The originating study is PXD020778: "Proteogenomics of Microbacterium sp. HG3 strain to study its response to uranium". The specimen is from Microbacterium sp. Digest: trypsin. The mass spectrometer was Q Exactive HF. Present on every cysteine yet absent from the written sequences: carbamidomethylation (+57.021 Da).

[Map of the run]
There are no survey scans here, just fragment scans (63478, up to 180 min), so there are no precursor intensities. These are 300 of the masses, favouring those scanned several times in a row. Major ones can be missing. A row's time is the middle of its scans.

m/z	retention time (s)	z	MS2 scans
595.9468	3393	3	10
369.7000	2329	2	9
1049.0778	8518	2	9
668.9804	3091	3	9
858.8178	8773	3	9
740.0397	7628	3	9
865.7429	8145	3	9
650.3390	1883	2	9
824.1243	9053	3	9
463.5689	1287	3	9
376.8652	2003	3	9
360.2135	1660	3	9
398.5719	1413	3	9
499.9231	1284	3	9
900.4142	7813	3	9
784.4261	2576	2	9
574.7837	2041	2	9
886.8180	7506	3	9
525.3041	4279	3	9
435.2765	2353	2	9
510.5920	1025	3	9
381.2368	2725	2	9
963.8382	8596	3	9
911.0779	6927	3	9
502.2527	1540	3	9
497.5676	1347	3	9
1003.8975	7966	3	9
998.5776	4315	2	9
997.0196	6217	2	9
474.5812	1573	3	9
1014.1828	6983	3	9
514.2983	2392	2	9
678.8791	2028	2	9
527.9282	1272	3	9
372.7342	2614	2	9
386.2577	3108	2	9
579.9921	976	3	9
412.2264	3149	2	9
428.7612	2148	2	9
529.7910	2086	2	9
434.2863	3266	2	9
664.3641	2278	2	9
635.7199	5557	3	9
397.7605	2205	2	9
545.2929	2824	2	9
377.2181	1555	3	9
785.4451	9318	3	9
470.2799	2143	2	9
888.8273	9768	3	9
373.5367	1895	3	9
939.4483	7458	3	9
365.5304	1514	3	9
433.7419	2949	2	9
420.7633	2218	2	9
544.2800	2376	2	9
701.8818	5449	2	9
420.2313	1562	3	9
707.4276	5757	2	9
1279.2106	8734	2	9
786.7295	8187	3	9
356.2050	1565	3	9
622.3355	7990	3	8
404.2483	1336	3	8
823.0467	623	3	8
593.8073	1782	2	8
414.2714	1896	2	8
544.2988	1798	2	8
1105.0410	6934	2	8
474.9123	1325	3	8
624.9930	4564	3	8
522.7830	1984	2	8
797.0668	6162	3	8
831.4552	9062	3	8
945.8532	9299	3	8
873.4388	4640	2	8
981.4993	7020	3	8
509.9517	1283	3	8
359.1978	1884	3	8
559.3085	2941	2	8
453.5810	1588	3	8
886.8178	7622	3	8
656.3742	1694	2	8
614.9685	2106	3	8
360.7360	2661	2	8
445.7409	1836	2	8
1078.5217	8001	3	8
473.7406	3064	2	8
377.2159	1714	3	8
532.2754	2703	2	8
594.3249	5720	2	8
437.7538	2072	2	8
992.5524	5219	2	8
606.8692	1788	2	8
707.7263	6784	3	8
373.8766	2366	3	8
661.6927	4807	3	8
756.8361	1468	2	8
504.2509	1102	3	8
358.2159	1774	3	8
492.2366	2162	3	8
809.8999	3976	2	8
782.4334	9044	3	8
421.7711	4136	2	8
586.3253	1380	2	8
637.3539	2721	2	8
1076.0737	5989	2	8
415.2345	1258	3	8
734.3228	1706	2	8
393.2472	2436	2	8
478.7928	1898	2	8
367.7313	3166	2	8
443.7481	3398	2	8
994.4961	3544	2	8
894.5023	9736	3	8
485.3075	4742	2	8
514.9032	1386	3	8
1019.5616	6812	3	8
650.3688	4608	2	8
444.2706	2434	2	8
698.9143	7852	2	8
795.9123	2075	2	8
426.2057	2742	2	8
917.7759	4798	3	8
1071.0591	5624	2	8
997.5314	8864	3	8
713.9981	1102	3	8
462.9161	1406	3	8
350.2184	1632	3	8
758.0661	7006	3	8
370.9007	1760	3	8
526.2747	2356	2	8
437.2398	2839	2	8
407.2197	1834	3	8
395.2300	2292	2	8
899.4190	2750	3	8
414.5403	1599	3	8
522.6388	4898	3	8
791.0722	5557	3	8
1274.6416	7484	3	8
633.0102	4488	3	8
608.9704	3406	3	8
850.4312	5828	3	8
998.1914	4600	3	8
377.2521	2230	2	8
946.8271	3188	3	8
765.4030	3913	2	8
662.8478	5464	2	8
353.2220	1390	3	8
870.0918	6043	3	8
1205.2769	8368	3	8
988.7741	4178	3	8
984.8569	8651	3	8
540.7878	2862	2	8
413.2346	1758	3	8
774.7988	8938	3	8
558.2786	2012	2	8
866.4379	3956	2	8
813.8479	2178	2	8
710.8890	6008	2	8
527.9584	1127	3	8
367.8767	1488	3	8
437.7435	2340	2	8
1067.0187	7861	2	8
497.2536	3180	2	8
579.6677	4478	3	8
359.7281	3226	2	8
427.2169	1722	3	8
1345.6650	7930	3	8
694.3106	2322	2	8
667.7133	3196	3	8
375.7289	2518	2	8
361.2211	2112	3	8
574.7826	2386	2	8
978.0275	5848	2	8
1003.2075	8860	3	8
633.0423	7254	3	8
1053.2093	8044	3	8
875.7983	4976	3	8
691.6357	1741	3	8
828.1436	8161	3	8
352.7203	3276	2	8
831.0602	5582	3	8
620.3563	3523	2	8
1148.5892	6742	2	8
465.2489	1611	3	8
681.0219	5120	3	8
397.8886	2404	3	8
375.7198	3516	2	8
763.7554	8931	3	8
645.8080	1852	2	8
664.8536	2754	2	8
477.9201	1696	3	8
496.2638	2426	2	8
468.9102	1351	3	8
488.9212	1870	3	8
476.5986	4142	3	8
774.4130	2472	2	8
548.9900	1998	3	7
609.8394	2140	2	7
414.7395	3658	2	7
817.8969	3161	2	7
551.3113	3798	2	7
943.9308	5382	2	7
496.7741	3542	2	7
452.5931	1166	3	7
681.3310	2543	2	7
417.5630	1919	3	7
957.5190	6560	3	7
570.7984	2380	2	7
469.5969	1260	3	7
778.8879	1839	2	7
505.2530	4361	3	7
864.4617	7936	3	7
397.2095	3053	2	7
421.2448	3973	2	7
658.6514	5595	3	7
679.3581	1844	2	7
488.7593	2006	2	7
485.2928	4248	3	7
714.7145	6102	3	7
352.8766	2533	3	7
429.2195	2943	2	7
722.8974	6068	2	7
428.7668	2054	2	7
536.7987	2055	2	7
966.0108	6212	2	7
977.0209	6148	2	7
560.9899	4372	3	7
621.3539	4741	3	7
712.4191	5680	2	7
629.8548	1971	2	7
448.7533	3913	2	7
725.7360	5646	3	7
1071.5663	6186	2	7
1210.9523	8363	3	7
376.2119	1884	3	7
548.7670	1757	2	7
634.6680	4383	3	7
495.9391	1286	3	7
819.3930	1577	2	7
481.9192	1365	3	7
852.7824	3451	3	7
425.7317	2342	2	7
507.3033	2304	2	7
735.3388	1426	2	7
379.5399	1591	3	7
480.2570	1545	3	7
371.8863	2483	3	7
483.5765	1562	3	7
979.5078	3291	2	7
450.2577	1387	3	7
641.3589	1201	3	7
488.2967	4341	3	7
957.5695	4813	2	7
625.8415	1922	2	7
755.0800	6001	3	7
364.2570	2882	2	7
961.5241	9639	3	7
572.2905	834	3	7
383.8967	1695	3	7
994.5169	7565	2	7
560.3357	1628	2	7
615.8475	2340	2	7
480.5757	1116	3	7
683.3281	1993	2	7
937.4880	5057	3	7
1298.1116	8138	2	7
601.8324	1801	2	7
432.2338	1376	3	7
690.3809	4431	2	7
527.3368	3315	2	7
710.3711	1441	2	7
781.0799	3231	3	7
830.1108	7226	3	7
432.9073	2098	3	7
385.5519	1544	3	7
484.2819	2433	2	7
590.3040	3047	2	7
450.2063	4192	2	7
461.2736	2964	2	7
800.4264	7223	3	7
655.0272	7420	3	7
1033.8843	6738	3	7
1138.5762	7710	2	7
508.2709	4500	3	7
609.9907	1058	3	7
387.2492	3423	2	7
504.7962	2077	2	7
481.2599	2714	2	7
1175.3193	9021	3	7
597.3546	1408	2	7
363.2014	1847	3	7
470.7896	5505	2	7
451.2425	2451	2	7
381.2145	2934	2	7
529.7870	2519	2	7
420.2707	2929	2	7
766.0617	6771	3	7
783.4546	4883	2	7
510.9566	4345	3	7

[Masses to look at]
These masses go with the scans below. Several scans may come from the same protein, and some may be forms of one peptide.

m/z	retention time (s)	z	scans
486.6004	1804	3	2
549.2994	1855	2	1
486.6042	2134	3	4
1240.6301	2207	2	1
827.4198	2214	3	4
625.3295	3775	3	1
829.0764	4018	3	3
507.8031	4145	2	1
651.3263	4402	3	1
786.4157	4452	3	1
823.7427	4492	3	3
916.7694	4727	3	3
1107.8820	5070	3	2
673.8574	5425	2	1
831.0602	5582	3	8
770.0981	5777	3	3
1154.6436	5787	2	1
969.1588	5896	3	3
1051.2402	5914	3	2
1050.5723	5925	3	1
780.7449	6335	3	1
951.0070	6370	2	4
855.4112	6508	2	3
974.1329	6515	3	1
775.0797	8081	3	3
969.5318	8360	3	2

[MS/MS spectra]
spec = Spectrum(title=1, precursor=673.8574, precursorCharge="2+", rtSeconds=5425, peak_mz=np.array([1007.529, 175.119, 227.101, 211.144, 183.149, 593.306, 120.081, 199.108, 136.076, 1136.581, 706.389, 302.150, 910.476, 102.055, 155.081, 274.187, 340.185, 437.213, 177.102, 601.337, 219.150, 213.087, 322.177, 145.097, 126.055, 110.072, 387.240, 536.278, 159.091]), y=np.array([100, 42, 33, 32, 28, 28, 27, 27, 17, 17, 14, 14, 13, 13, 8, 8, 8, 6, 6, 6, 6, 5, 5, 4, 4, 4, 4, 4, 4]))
Assigned peaks: 175.119 = y1+; 437.213 = y3+; 536.278 = y4+; 593.306 = y5+; 706.389 = y6+; 910.476 = y8+; 1007.529 = y9+; 1136.581 = y10+; 211.144 = b2+; 340.185 = b3+; 322.177 = b3-H2O+; 183.149 = a2+; 155.081 = int. PG; 199.108 = int. PE-CO; 227.101 = int. PE; 302.150 = int. PGF; 102.055 = immonium E; 120.081 = immonium F
Plausible peptides:
#1 LPEPGFIGVFDR (confident)

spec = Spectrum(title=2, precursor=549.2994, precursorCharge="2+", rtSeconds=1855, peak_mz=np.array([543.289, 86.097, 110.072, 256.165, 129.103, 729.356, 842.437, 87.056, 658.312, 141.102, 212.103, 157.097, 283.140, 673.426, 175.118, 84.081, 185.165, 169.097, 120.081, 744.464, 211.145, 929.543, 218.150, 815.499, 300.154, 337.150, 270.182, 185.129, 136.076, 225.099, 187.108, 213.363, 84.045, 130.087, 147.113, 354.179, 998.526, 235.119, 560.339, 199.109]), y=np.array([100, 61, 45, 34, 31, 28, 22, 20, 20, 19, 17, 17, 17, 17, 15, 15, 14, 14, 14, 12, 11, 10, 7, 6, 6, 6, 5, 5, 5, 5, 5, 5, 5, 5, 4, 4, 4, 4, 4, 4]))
Assigned peaks: 175.118 = y1+; 543.289 = y5+; 658.312 = y6+; 729.356 = y7+; 842.437 = y8+; 998.526 = y10+; 157.097 = b2+; 256.165 = b3+; 129.103 = a2+; 185.129 = int. LA; 270.182 = int. GVL; 300.154 = int. LAD; 86.097 = immonium L/I
Plausible peptides:
#1 VGVLADPSSPR (confident)
Likely interfering peptide: APNAALTAAVAK (2+), giving 147.113 = y1+; 169.097 = b2+; 218.150 = y2+; 283.140 = b3+; 354.179 = b4+; 560.339 = y6+; 673.426 = y7+; 744.464 = y8+; 815.499 = y9+; 929.543 = y10+

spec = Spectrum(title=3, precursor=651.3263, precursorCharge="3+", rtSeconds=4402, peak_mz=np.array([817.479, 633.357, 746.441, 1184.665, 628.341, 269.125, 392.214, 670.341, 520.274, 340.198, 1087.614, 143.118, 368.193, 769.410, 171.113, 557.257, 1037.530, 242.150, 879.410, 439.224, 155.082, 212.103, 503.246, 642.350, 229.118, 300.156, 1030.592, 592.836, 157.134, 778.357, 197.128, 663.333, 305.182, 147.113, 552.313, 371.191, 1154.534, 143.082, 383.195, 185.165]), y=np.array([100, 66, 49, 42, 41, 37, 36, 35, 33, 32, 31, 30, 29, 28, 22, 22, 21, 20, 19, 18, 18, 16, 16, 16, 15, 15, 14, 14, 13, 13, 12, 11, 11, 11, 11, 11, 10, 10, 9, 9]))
Assigned peaks: 147.113 = y1+; 663.333 = y6+; 778.357 = y7+; 879.410 = y8+; 1154.534 = y11+; 171.113 = b2+; 143.118 = a2+
Plausible peptides:
#1 AVTGAGEIVGAFTDSEATQK (fairly confident)

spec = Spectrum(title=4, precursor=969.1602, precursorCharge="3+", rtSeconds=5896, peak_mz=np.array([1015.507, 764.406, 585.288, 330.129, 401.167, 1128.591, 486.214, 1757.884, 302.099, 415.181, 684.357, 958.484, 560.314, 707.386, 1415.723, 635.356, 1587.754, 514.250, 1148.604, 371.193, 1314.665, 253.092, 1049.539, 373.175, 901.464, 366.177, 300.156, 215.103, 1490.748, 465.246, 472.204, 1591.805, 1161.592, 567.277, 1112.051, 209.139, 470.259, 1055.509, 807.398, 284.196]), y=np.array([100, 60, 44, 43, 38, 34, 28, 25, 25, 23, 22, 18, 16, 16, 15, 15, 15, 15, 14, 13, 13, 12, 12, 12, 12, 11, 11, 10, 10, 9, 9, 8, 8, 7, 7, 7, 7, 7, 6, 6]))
Assigned peaks: 560.314 = y6+; 707.386 = y7+; 764.406 = y8+; 901.464 = y9+; 958.484 = y10+; 1015.507 = y11+; 1128.591 = y12+; 1314.665 = y13+; 1415.723 = y14+; 1587.754 = y16+; 1757.884 = y18+; 215.103 = b2+; 330.129 = b3+; 401.167 = b4+; 514.250 = b5+; 585.288 = b6+; 684.357 = b7+; 1148.604 = b11+; 1490.748 = b15+; 1591.805 = b16+; 567.277 = b6-H2O+; 373.175 = a4+; 253.092 = int. DH; 284.196 = int. LAV; 300.156 = int. DAL; 302.099 = int. DDA; 366.177 = int. IDH; 371.193 = int. DALA; 415.181 = int. DDAL; 465.246 = int. VIDH
Plausible peptides:
#1 VDDALAVIDHVGLGDTWIGGHGFGGTVAR (confident)

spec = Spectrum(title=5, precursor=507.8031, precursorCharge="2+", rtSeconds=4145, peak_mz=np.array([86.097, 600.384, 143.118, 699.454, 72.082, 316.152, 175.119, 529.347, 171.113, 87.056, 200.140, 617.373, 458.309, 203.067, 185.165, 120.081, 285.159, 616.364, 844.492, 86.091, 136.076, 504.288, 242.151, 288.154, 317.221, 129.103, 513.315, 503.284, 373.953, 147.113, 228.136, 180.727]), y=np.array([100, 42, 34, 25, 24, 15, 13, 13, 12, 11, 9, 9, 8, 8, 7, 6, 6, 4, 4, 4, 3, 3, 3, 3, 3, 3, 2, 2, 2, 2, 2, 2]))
Assigned peaks: 175.119 = y1+; 458.309 = y4+; 529.347 = y5+; 600.384 = y6+; 699.454 = y7+; 203.067 = b2+; 316.152 = b3+; 288.154 = a3+; 143.118 = int. VA-CO; 171.113 = int. VA; 242.151 = int. VAA; 72.082 = immonium V; 86.097 = immonium L/I
Plausible peptides:
#1 SDIVAAVLAR (confident)

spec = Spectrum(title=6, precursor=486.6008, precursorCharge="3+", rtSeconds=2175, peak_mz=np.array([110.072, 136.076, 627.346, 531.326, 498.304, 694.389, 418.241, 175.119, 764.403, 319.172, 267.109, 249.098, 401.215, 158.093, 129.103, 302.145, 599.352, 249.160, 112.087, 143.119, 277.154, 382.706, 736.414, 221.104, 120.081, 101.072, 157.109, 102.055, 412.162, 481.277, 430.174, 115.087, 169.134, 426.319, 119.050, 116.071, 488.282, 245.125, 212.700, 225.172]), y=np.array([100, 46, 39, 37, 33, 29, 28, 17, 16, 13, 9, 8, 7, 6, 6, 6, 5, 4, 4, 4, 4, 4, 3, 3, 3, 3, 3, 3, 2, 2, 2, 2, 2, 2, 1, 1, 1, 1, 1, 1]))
Assigned peaks: 175.119 = y1+; 319.172 = y3+; 418.241 = y4+; 531.326 = y5+; 694.389 = y6+; 498.304 = b4+; 627.346 = b5+; 764.403 = b6+; 382.706 = b6++; 157.109 = y1-H2O+; 158.093 = y1-NH3+; 245.125 = y2-NH3+; 302.145 = y3-NH3+; 401.215 = y4-NH3+; 481.277 = b4-NH3+; 599.352 = a5+; 736.414 = a6+; 249.098 = int. EH-H2O; 249.160 = int. YL-CO; 267.109 = int. EH; 277.154 = int. YL; 412.162 = int. EHY-H2O; 430.174 = int. EHY; 102.055 = immonium E; 110.072 = immonium H; 112.087 = immonium R-NH3; 136.076 = immonium Y
Plausible peptides:
#1 RLIDEHYLVGSR (leaning)
#2 RLLDEHYLVGSR (doubtful)
The sequence fits with Ile and with Leu.
Protein: Transcriptional regulator (NS220_18785, A0A147EME8, Microbacterium testaceum)

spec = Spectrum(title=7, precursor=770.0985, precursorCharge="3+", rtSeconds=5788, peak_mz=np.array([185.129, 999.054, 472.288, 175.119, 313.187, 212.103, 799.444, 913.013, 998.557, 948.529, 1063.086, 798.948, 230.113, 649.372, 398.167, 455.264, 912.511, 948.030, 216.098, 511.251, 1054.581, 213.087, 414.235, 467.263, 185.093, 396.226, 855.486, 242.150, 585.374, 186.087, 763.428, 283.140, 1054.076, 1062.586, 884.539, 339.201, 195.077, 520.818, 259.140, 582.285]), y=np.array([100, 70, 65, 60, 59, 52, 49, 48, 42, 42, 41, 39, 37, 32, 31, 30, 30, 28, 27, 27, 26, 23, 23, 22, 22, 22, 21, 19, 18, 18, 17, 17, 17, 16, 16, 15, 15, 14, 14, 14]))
Assigned peaks: 175.119 = y1+; 472.288 = y4+; 585.374 = y5+; 884.539 = y7+; 520.818 = y8++; 649.372 = y11++; 763.428 = y13++; 798.948 = y14++; 855.486 = y15++; 912.511 = y16++; 948.030 = y17++; 998.557 = y18++; 1062.586 = y19++; 185.129 = b2+; 313.187 = b3+; 414.235 = b4+; 259.140 = y2-NH3+; 455.264 = y4-NH3+; 1054.076 = y19-NH3++; 396.226 = b4-H2O+; 467.263 = b5-H2O+; 582.285 = b6-NH3+; 186.087 = int. AN; 212.103 = int. QT-H2O; 230.113 = int. QT; 242.150 = int. IQ; 799.444 = y14++ 13C; 913.013 = y16++ 13C; 948.529 = y17++ 13C; 999.054 = y18++ 13C; 1054.581 = y19-NH3++ 13C; 1063.086 = y19++ 13C
Plausible peptides:
#1 AIQTANIALDAADRLWIPVTR (confident)
Protein: Phosphoglyceromutase (NMQ05_13720, A0ACD4B3T7, Microbacterium maritypicum)

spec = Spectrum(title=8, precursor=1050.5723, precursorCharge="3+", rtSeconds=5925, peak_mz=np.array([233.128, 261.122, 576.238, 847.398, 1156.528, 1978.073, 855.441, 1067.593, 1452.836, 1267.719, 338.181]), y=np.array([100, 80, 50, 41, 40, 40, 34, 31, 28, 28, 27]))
Assigned peaks: 855.441 = y8+; 1067.593 = y10+; 1267.719 = y12+; 1452.836 = y14+; 1978.073 = y19+
Plausible peptides:
#1 LLPYWESAIVPDLEAGKTVLVTAHGNSLR (tentative)
Protein: Phosphoglyceromutase (NMQ05_13720, A0ACD4B3T7, Microbacterium maritypicum), if the peptide is right

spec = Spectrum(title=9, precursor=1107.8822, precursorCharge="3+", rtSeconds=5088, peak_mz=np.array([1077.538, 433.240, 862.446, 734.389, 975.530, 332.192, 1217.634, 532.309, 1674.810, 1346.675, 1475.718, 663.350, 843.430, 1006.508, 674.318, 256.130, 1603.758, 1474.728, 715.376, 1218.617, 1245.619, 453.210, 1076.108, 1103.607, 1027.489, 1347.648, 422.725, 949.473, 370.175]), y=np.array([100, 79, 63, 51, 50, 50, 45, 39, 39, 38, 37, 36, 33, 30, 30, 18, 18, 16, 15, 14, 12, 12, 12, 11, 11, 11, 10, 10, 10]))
Assigned peaks: -
Plausible peptides: none found

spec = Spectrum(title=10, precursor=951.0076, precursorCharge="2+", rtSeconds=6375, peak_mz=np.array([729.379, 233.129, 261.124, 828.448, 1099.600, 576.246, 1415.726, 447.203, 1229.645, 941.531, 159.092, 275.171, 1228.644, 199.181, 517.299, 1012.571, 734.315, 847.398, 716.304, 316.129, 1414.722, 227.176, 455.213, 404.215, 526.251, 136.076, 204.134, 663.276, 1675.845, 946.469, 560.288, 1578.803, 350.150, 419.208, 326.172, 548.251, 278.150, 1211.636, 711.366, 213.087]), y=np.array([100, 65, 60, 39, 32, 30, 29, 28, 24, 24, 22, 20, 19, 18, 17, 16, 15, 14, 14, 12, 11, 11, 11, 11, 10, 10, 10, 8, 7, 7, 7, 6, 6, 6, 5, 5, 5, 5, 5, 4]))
Assigned peaks: 204.134 = y2+; 275.171 = y3+; 404.215 = y4+; 517.299 = y5+; 729.379 = y7+; 828.448 = y8+; 941.531 = y9+; 1012.571 = y10+; 1099.600 = y11+; 1228.644 = y12+; 1414.722 = y13+; 227.176 = b2+; 711.366 = y7-H2O+; 199.181 = a2+; 213.087 = int. PD; 233.129 = int. PY-CO; 261.124 = int. PY; 316.129 = int. WE; 326.172 = int. PDL; 350.150 = int. YW; 447.203 = int. PYW; 455.213 = int. PDLE; 526.251 = int. PDLEA; 560.288 = int. LPYW; 576.246 = int. PYWE; 663.276 = int. PYWES; 734.315 = int. PYWESA; 136.076 = immonium Y; 159.092 = immonium W; 1229.645 = y12+ 13C
Plausible peptides:
#1 LLPYWESAIVPDLEAGK (confident)
Protein: Phosphoglyceromutase (NMQ05_13720, A0ACD4B3T7, Microbacterium maritypicum)

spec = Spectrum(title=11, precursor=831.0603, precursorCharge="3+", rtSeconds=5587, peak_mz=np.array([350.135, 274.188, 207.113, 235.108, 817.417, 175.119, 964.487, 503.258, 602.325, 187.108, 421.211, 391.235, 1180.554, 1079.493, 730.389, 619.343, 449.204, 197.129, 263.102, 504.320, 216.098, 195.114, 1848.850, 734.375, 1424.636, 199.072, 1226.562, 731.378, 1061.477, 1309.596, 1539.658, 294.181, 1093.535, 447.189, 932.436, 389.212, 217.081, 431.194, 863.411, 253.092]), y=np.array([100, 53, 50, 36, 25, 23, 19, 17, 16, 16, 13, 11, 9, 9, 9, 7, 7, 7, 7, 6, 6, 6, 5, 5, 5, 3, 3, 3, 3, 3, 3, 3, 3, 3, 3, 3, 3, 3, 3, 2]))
Assigned peaks: 175.119 = y1+; 274.188 = y2+; 389.212 = y3+; 195.114 = y3++; 503.258 = y4+; 602.325 = y5+; 730.389 = y6+; 817.417 = y7+; 964.487 = y8+; 1093.535 = y9+; 1180.554 = y10+; 1309.596 = y11+; 1424.636 = y12+; 1539.658 = y13+; 1848.850 = y16+; 235.108 = b2+; 350.135 = b3+; 449.204 = b4+; 431.194 = b4-H2O+; 207.113 = a2+; 421.211 = a4+; 197.129 = int. VP; 199.072 = int. ES-H2O; 216.098 = int. SQ; 217.081 = int. ES; 263.102 = int. FD; 294.181 = int. VPP; 391.235 = int. VPPP; 504.320 = int. PPPVL; 619.343 = int. PPPVLD
Plausible peptides:
#1 SFDVPPPVLDDESEFSQVNDVR (confident)
Protein: Phosphoglyceromutase (NMQ05_13720, A0ACD4B3T7, Microbacterium maritypicum)

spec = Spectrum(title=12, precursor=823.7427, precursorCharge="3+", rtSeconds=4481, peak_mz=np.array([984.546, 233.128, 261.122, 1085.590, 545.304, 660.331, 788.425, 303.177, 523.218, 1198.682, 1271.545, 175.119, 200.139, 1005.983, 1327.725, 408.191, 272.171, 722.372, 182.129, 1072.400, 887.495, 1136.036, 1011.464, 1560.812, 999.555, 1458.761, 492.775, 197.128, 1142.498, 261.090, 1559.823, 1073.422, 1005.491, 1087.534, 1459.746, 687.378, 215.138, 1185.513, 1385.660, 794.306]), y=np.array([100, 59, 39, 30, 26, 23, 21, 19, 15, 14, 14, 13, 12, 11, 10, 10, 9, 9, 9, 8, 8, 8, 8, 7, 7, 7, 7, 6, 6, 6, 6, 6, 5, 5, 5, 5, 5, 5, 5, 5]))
Assigned peaks: 175.119 = y1+; 303.177 = y3+; 545.304 = y5+; 660.331 = y6+; 788.425 = y7+; 887.495 = y8+; 984.546 = y9+; 492.775 = y9++; 1085.590 = y10+; 1198.682 = y11+; 1327.725 = y12+; 1458.761 = y13+; 1559.823 = y14+; 1005.491 = y18++; 200.139 = b2+; 1011.464 = b9+; 1142.498 = b10+; 1271.545 = b11+; 182.129 = b2-H2O+; 197.128 = int. PV; 215.138 = int. LT; 233.128 = int. PY-CO; 261.090 = int. ME; 261.122 = int. PY; 408.191 = int. PYF; 523.218 = int. PYFD
Plausible peptides:
#1 KAPYFDGMTMELTPVKDIEGAR (confident)

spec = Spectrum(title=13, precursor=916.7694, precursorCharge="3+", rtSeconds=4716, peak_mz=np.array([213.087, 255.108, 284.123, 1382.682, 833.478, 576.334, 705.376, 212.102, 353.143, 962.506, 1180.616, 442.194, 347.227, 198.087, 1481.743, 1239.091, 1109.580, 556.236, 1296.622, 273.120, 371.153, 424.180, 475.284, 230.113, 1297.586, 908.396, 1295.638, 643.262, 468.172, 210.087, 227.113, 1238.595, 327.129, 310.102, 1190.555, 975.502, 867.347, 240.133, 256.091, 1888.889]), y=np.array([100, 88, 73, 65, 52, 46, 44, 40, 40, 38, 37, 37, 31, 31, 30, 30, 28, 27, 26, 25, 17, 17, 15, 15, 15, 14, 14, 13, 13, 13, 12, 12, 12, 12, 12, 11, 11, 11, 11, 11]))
Assigned peaks: 347.227 = y3+; 475.284 = y5+; 576.334 = y6+; 705.376 = y7+; 833.478 = y8+; 962.506 = y9+; 1109.580 = y10+; 1180.616 = y11+; 1295.638 = y12+; 1382.682 = y13+; 1481.743 = y14+; 1238.595 = y23++; 273.120 = b3+; 556.236 = b6+; 643.262 = b7+; 255.108 = b3-H2O+; 256.091 = b3-NH3+; 353.143 = b4-NH3+; 468.172 = b5-NH3+; 212.102 = int. NP; 213.087 = int. PD; 230.113 = int. ASA; 284.123 = int. PDA; 327.129 = int. NPD; 371.153 = int. PDAS; 442.194 = int. PDASA; 1239.091 = y23++ 13C
Plausible peptides:
#1 GTNPDASAFYDKVSDAFEKETGATVK (confident)

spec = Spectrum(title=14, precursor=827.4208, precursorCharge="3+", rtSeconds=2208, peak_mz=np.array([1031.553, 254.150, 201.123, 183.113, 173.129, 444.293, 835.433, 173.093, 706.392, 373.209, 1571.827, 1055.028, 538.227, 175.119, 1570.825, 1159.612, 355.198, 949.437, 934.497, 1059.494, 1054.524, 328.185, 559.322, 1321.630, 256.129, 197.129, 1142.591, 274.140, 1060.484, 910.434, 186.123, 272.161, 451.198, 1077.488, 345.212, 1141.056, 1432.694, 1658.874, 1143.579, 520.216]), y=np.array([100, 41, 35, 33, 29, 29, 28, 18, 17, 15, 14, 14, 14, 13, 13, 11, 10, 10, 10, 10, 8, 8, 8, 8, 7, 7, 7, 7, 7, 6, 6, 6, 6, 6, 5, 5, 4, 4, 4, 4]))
Assigned peaks: 175.119 = y1+; 444.293 = y4+; 559.322 = y5+; 706.392 = y6+; 835.433 = y7+; 934.497 = y8+; 1031.553 = y9+; 1159.612 = y10+; 1570.825 = y14+; 1054.524 = y19++; 201.123 = b2+; 272.161 = b3+; 373.209 = b4+; 910.434 = b9+; 1321.630 = b13+; 1142.591 = y10-NH3+; 183.113 = b2-H2O+; 254.150 = b3-H2O+; 355.198 = b4-H2O+; 173.129 = a2+; 345.212 = a4+; 173.093 = int. TA; 186.123 = int. GK; 197.129 = int. PV; 256.129 = int. TAT-H2O; 274.140 = int. TAT; 451.198 = int. PSEH; 538.227 = int. PSEHS; 1055.028 = y19++ 13C; 1571.827 = y14+ 13C
Plausible peptides:
#1 VTATPSEHSPEGKQPVEFDAVVR (confident)

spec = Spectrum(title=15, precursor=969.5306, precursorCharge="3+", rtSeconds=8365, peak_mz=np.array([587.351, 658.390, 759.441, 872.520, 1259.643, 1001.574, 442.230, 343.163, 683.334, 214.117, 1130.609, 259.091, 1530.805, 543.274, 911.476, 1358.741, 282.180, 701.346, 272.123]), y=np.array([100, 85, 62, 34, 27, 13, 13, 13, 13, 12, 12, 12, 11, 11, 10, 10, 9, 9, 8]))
Assigned peaks: 587.351 = y5+; 658.390 = y6+; 759.441 = y7+; 872.520 = y8+; 1001.574 = y9+; 1130.609 = y10+; 1259.643 = y11+; 1530.805 = y14+; 214.117 = b3+; 343.163 = b4+; 442.230 = b5+; 543.274 = b6+; 701.346 = b8+; 911.476 = b10+; 683.334 = b8-H2O+; 259.091 = int. EE; 272.123 = int. AAE; 282.180 = int. PLA
Plausible peptides:
#1 AAAEVTGTPIPLAAIATVEEELTAPTITR (confident)

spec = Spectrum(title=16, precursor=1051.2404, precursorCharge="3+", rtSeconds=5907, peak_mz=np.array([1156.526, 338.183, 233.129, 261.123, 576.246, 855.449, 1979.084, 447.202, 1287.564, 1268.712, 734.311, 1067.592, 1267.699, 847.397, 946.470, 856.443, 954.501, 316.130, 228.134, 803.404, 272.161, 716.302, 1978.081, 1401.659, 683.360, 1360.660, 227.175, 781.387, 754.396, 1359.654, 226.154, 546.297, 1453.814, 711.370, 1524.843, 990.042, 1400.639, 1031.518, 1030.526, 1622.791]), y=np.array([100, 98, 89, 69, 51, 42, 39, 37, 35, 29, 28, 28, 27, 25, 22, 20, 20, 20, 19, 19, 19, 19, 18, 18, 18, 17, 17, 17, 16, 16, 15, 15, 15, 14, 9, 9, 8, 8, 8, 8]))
Assigned peaks: 546.297 = y5+; 683.360 = y6+; 754.396 = y7+; 855.449 = y8+; 954.501 = y9+; 1067.592 = y10+; 1267.699 = y12+; 1978.081 = y19+; 227.175 = b2+; 1268.712 = y12+ 13C; 1979.084 = y19+ 13C
Plausible peptides:
#1 LLPYWESAIVPDLEAGKTVLVTAHGNSLR at M+2 (fairly confident)
Protein: Phosphoglyceromutase (NMQ05_13720, A0ACD4B3T7, Microbacterium maritypicum)

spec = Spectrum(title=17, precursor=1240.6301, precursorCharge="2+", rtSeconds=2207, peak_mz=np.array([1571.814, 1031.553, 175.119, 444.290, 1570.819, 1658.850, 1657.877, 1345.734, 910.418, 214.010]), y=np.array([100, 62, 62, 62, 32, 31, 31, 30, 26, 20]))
The same neutral mass as scan 14, in a different charge state and at about the same time. The peaks in common include scan 14's b9+, y1+, y4+, y9+ and y14+.
Assigned peaks: 175.119 = y1+; 444.290 = y4+; 1031.553 = y9+; 1570.819 = y14+; 1657.877 = y15+; 910.418 = b9+
Plausible peptides:
#1 VTATPSEHSPEGKQPVEFDAVVR (tentative)

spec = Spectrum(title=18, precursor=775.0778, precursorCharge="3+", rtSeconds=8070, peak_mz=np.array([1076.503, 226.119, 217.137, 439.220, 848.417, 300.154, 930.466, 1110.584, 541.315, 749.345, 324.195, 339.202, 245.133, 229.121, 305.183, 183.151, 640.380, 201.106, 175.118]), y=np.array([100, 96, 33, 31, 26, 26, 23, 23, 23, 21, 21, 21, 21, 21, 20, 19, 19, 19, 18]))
Assigned peaks: 175.118 = y1+; 749.345 = y7+; 848.417 = y8+; 1076.503 = y10+; 324.195 = b3+; 439.220 = b4+
Plausible peptides:
#1 [Gln->pyro-Glu]-QVLDLGAQNLIVPMVSSAEEAR (fairly confident)

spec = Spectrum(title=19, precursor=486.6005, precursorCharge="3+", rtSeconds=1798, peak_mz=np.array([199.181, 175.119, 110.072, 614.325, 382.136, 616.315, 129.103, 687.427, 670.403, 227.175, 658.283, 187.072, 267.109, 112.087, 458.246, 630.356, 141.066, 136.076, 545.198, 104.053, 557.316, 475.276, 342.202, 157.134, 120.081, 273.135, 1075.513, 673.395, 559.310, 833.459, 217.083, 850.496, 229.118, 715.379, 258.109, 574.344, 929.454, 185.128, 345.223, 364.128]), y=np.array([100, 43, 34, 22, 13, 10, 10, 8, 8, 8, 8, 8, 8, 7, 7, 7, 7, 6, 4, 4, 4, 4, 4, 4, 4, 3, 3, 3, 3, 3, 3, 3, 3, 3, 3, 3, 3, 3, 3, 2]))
Assigned peaks: 175.119 = y1+; 475.276 = y4+; 574.344 = y5+; 687.427 = y6+; 850.496 = y7+; 616.315 = y10++; 227.175 = b2+; 342.202 = b3+; 458.246 = y4-NH3+; 557.316 = y5-NH3+; 670.403 = y6-NH3+; 833.459 = y7-NH3+; 199.181 = a2+; 229.118 = int. ID; 267.109 = int. EH; 364.128 = int. DEH-H2O; 382.136 = int. DEH; 545.198 = int. DEHY; 110.072 = immonium H; 112.087 = immonium R-NH3; 136.076 = immonium Y
Plausible peptides:
#1 LIDEHYLVGSRR (leaning)
#2 LLDEHYLVGSRR (doubtful)
The sequence fits with Ile and with Leu.
Protein: Transcriptional regulator (NS220_18785, A0A147EME8, Microbacterium testaceum)

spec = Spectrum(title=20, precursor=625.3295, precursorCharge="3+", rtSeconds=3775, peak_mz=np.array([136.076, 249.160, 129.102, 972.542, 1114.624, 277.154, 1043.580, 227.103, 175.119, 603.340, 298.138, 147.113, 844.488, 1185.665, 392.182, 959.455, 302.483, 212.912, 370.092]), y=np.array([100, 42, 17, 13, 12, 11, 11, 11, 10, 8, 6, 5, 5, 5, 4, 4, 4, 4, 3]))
Assigned peaks: 147.113 = y1+; 603.340 = y6+; 844.488 = y9+; 972.542 = y11+; 1043.580 = y12+; 1114.624 = y13+; 1185.665 = y14+; 277.154 = b2+; 392.182 = b3+; 959.455 = b10+; 129.102 = y1-H2O+; 249.160 = a2+; 227.103 = int. PE; 298.138 = int. PEA; 136.076 = immonium Y
Plausible peptides:
#1 YLDPEAAAAGAAAVAAQ[Deamidated]GKK (fairly confident)
Protein: Phosphoglyceromutase (NMQ05_13720, A0ACD4B3T7, Microbacterium maritypicum)

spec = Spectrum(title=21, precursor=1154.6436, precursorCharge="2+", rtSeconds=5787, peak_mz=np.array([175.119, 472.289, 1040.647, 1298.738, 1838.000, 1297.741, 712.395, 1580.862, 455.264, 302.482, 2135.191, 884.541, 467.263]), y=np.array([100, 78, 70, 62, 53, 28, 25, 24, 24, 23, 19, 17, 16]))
Same neutral mass as scan 7, at another charge and at about the same time. The peaks in common include scan 7's y1+, y4+ and y7+.
Assigned peaks: 175.119 = y1+; 472.289 = y4+; 884.541 = y7+; 1040.647 = y8+; 1297.741 = y11+; 712.395 = b7+; 455.264 = y4-NH3+; 467.263 = b5-H2O+
Plausible peptides:
#1 AIQTANIALDAADRLWIPVTR (fairly confident)
Protein: Phosphoglyceromutase (NMQ05_13720, A0ACD4B3T7, Microbacterium maritypicum)

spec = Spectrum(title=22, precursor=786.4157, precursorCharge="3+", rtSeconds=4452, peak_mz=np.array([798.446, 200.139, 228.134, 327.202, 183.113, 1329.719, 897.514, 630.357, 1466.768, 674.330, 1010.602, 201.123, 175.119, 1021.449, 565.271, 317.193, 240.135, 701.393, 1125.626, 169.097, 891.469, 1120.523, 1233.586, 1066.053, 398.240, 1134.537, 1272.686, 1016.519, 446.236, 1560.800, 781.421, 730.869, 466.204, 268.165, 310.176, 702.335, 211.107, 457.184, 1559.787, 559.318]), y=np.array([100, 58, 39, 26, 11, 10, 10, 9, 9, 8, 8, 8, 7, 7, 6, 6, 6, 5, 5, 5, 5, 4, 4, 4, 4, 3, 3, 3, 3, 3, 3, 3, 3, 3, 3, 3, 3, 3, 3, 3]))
Assigned peaks: 175.119 = y1+; 317.193 = y3+; 446.236 = y4+; 559.318 = y5+; 630.357 = y6+; 701.393 = y7+; 798.446 = y8+; 897.514 = y9+; 1010.602 = y10+; 1125.626 = y11+; 1272.686 = y12+; 1329.719 = y13+; 1466.768 = y14+; 228.134 = b2+; 327.202 = b3+; 398.240 = b4+; 891.469 = b9+; 674.330 = b13++; 730.869 = b14++; 1559.787 = b15+; 781.421 = y8-NH3+; 211.107 = b2-NH3+; 310.176 = b3-NH3+; 200.139 = a2+; 169.097 = int. PA; 240.135 = int. PAA; 268.165 = int. VPA; 457.184 = int. HGFD; 1560.800 = b15+ 13C
Plausible peptides:
#1 NLVAAGHEVHGFDLVPAAIEAAR (confident)

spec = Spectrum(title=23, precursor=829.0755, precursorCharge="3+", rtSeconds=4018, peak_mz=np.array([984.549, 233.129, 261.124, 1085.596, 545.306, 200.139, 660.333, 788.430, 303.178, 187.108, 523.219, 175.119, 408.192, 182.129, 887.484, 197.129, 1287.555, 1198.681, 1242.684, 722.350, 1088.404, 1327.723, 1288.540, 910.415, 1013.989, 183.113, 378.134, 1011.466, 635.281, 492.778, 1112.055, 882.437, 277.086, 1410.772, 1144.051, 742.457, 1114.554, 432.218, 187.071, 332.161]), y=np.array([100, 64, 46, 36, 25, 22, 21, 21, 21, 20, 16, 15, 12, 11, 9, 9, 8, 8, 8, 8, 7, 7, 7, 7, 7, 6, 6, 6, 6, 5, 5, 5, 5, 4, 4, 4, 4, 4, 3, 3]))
Compared with scan 12, this peptide measures about 16.00 Da heavier. Shared peaks include scan 12's y5+, y6+, y7+, y9+, y9++, y10+, y11+ and y12+.
Assigned peaks: 175.119 = y1+; 303.178 = y3+; 432.218 = y4+; 545.306 = y5+; 660.333 = y6+; 788.430 = y7+; 984.549 = y9+; 492.778 = y9++; 1085.596 = y10+; 1198.681 = y11+; 1327.723 = y12+; 882.437 = y16++; 200.139 = b2+; 722.350 = b6+; 910.415 = b8+; 1011.466 = b9+; 182.129 = b2-H2O+; 183.113 = b2-NH3+; 187.071 = int. EG; 197.129 = int. PV; 233.129 = int. PY-CO; 261.124 = int. PY; 277.086 = int. M[Oxidation]E; 332.161 = int. APY; 378.134 = int. TM[Oxidation]E; 408.192 = int. PYF; 523.219 = int. PYFD
Plausible peptides:
#1 KAPYFDGMTM[Oxidation]ELTPVKDIEGAR (fairly confident)

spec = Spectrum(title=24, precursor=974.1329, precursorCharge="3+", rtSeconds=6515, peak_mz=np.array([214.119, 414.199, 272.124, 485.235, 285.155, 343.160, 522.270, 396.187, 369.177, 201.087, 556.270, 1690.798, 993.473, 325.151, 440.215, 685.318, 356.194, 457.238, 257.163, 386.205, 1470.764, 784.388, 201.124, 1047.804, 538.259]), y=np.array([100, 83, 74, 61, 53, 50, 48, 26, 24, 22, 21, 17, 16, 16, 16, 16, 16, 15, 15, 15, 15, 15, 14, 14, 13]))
Assigned peaks: 522.270 = y4+; 993.473 = y8+; 214.119 = b3+; 285.155 = b4+; 414.199 = b5+; 485.235 = b6+; 556.270 = b7+; 685.318 = b8+; 784.388 = b9+; 396.187 = b5-H2O+; 538.259 = b7-H2O+; 257.163 = a4+; 386.205 = a5+; 457.238 = a6+; 201.087 = int. AE; 201.124 = int. TV; 272.124 = int. AAE; 343.160 = int. AAAE
Plausible peptides:
#1 AAAAEAAEVEVMAPMVATVDEARDFAER (fairly confident)

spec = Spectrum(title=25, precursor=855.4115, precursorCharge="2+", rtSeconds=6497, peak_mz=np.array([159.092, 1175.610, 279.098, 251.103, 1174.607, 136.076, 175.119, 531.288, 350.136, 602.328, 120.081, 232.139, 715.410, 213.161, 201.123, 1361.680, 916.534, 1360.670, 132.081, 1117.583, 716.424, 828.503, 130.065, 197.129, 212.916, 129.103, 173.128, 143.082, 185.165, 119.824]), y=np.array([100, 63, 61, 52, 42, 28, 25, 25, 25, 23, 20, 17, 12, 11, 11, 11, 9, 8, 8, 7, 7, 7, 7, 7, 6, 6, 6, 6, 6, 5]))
Assigned peaks: 175.119 = y1+; 232.139 = y2+; 531.288 = y5+; 602.328 = y6+; 715.410 = y7+; 828.503 = y8+; 1117.583 = y11+; 1174.607 = y12+; 1360.670 = y13+; 279.098 = b2+; 350.136 = b3+; 251.103 = a2+; 173.128 = int. SL-CO; 201.123 = int. SL; 136.076 = immonium Y; 159.092 = immonium W; 1361.680 = y13+ 13C
Plausible peptides:
#1 DYAWGSDSLLAGLEGR (confident)

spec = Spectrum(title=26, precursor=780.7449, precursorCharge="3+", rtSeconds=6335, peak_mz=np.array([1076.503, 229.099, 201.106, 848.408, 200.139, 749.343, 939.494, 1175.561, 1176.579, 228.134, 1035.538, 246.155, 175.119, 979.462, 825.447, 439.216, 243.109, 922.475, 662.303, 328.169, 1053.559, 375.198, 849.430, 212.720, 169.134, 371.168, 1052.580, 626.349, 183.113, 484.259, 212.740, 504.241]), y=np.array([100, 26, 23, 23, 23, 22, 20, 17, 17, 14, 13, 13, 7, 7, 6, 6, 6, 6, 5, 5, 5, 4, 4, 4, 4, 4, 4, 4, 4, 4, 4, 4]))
Relative to scan 18, this peptide measures about 17.00 Da heavier. The peaks in common include scan 18's y1+, y7+, y8+ and y10+.
Assigned peaks: 175.119 = y1+; 246.155 = y2+; 375.198 = y3+; 504.241 = y4+; 662.303 = y6+; 749.343 = y7+; 848.408 = y8+; 979.462 = y9+; 1076.503 = y10+; 1175.561 = y11+; 228.134 = b2+; 626.349 = b6+; 825.447 = b8+; 939.494 = b9+; 1052.580 = b10+; 849.430 = y16-NH3++; 439.216 = b4-NH3+; 1035.538 = b10-NH3+; 200.139 = a2+; 201.106 = int. PM-CO; 229.099 = int. PM; 243.109 = int. QN; 328.169 = int. VPM; 371.168 = int. GAQN
Plausible peptides:
#1 QVLDLGAQNLIVPMVSSAEEAR (confident)

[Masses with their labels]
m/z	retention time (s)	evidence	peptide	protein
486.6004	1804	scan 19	LIDEHYLVGSRR (I or L uncertain)	Transcriptional regulator (A0A147EME8)
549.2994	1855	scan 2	VGVLADPSSPR	-
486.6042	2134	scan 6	RLIDEHYLVGSR (I or L uncertain)	Transcriptional regulator (A0A147EME8)
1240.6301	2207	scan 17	VTATPSEHSPEGKQPVEFDAVVR (uncertain)	-
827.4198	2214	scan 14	VTATPSEHSPEGKQPVEFDAVVR	-
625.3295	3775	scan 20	YLDPEAAAAGAAAVAAQ[Deamidated]GKK	Phosphoglyceromutase (A0ACD4B3T7)
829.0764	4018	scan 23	KAPYFDGMTM[Oxidation]ELTPVKDIEGAR	-
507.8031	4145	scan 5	SDIVAAVLAR	-
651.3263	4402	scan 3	AVTGAGEIVGAFTDSEATQK	-
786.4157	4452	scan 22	NLVAAGHEVHGFDLVPAAIEAAR	-
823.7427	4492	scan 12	KAPYFDGMTMELTPVKDIEGAR	-
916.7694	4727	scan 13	GTNPDASAFYDKVSDAFEKETGATVK	-
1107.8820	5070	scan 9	unknown	-
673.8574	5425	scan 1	LPEPGFIGVFDR	-
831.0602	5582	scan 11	SFDVPPPVLDDESEFSQVNDVR	Phosphoglyceromutase (A0ACD4B3T7)
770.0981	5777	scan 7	AIQTANIALDAADRLWIPVTR	Phosphoglyceromutase (A0ACD4B3T7)
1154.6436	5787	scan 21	AIQTANIALDAADRLWIPVTR	Phosphoglyceromutase (A0ACD4B3T7)
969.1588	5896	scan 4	VDDALAVIDHVGLGDTWIGGHGFGGTVAR	-
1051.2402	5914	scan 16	LLPYWESAIVPDLEAGKTVLVTAHGNSLR at M+2	Phosphoglyceromutase (A0ACD4B3T7)
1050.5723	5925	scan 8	LLPYWESAIVPDLEAGKTVLVTAHGNSLR (uncertain)	Phosphoglyceromutase (A0ACD4B3T7), if the peptide is right
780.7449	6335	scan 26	QVLDLGAQNLIVPMVSSAEEAR	-
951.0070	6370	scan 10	LLPYWESAIVPDLEAGK	Phosphoglyceromutase (A0ACD4B3T7)
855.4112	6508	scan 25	DYAWGSDSLLAGLEGR	-
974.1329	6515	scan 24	AAAAEAAEVEVMAPMVATVDEARDFAER	-
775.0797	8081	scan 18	[Gln->pyro-Glu]-QVLDLGAQNLIVPMVSSAEEAR	-
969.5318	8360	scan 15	AAAEVTGTPIPLAAIATVEEELTAPTITR	-

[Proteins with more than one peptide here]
- Scans 6 and 19: 2 peptides of Transcriptional regulator (NS220_18785, A0A147EME8, Microbacterium testaceum). These scans cover residues 30-42 of its 114 residues.
- Scans 7, 10, 11, 16, 20 and 21: 5 peptides of Phosphoglyceromutase (NMQ05_13720, A0ACD4B3T7, Microbacterium maritypicum). These scans cover residues 64-84, 119-140, 161-189 and 230-249 of its 249 residues. Scan 8 may belong here too.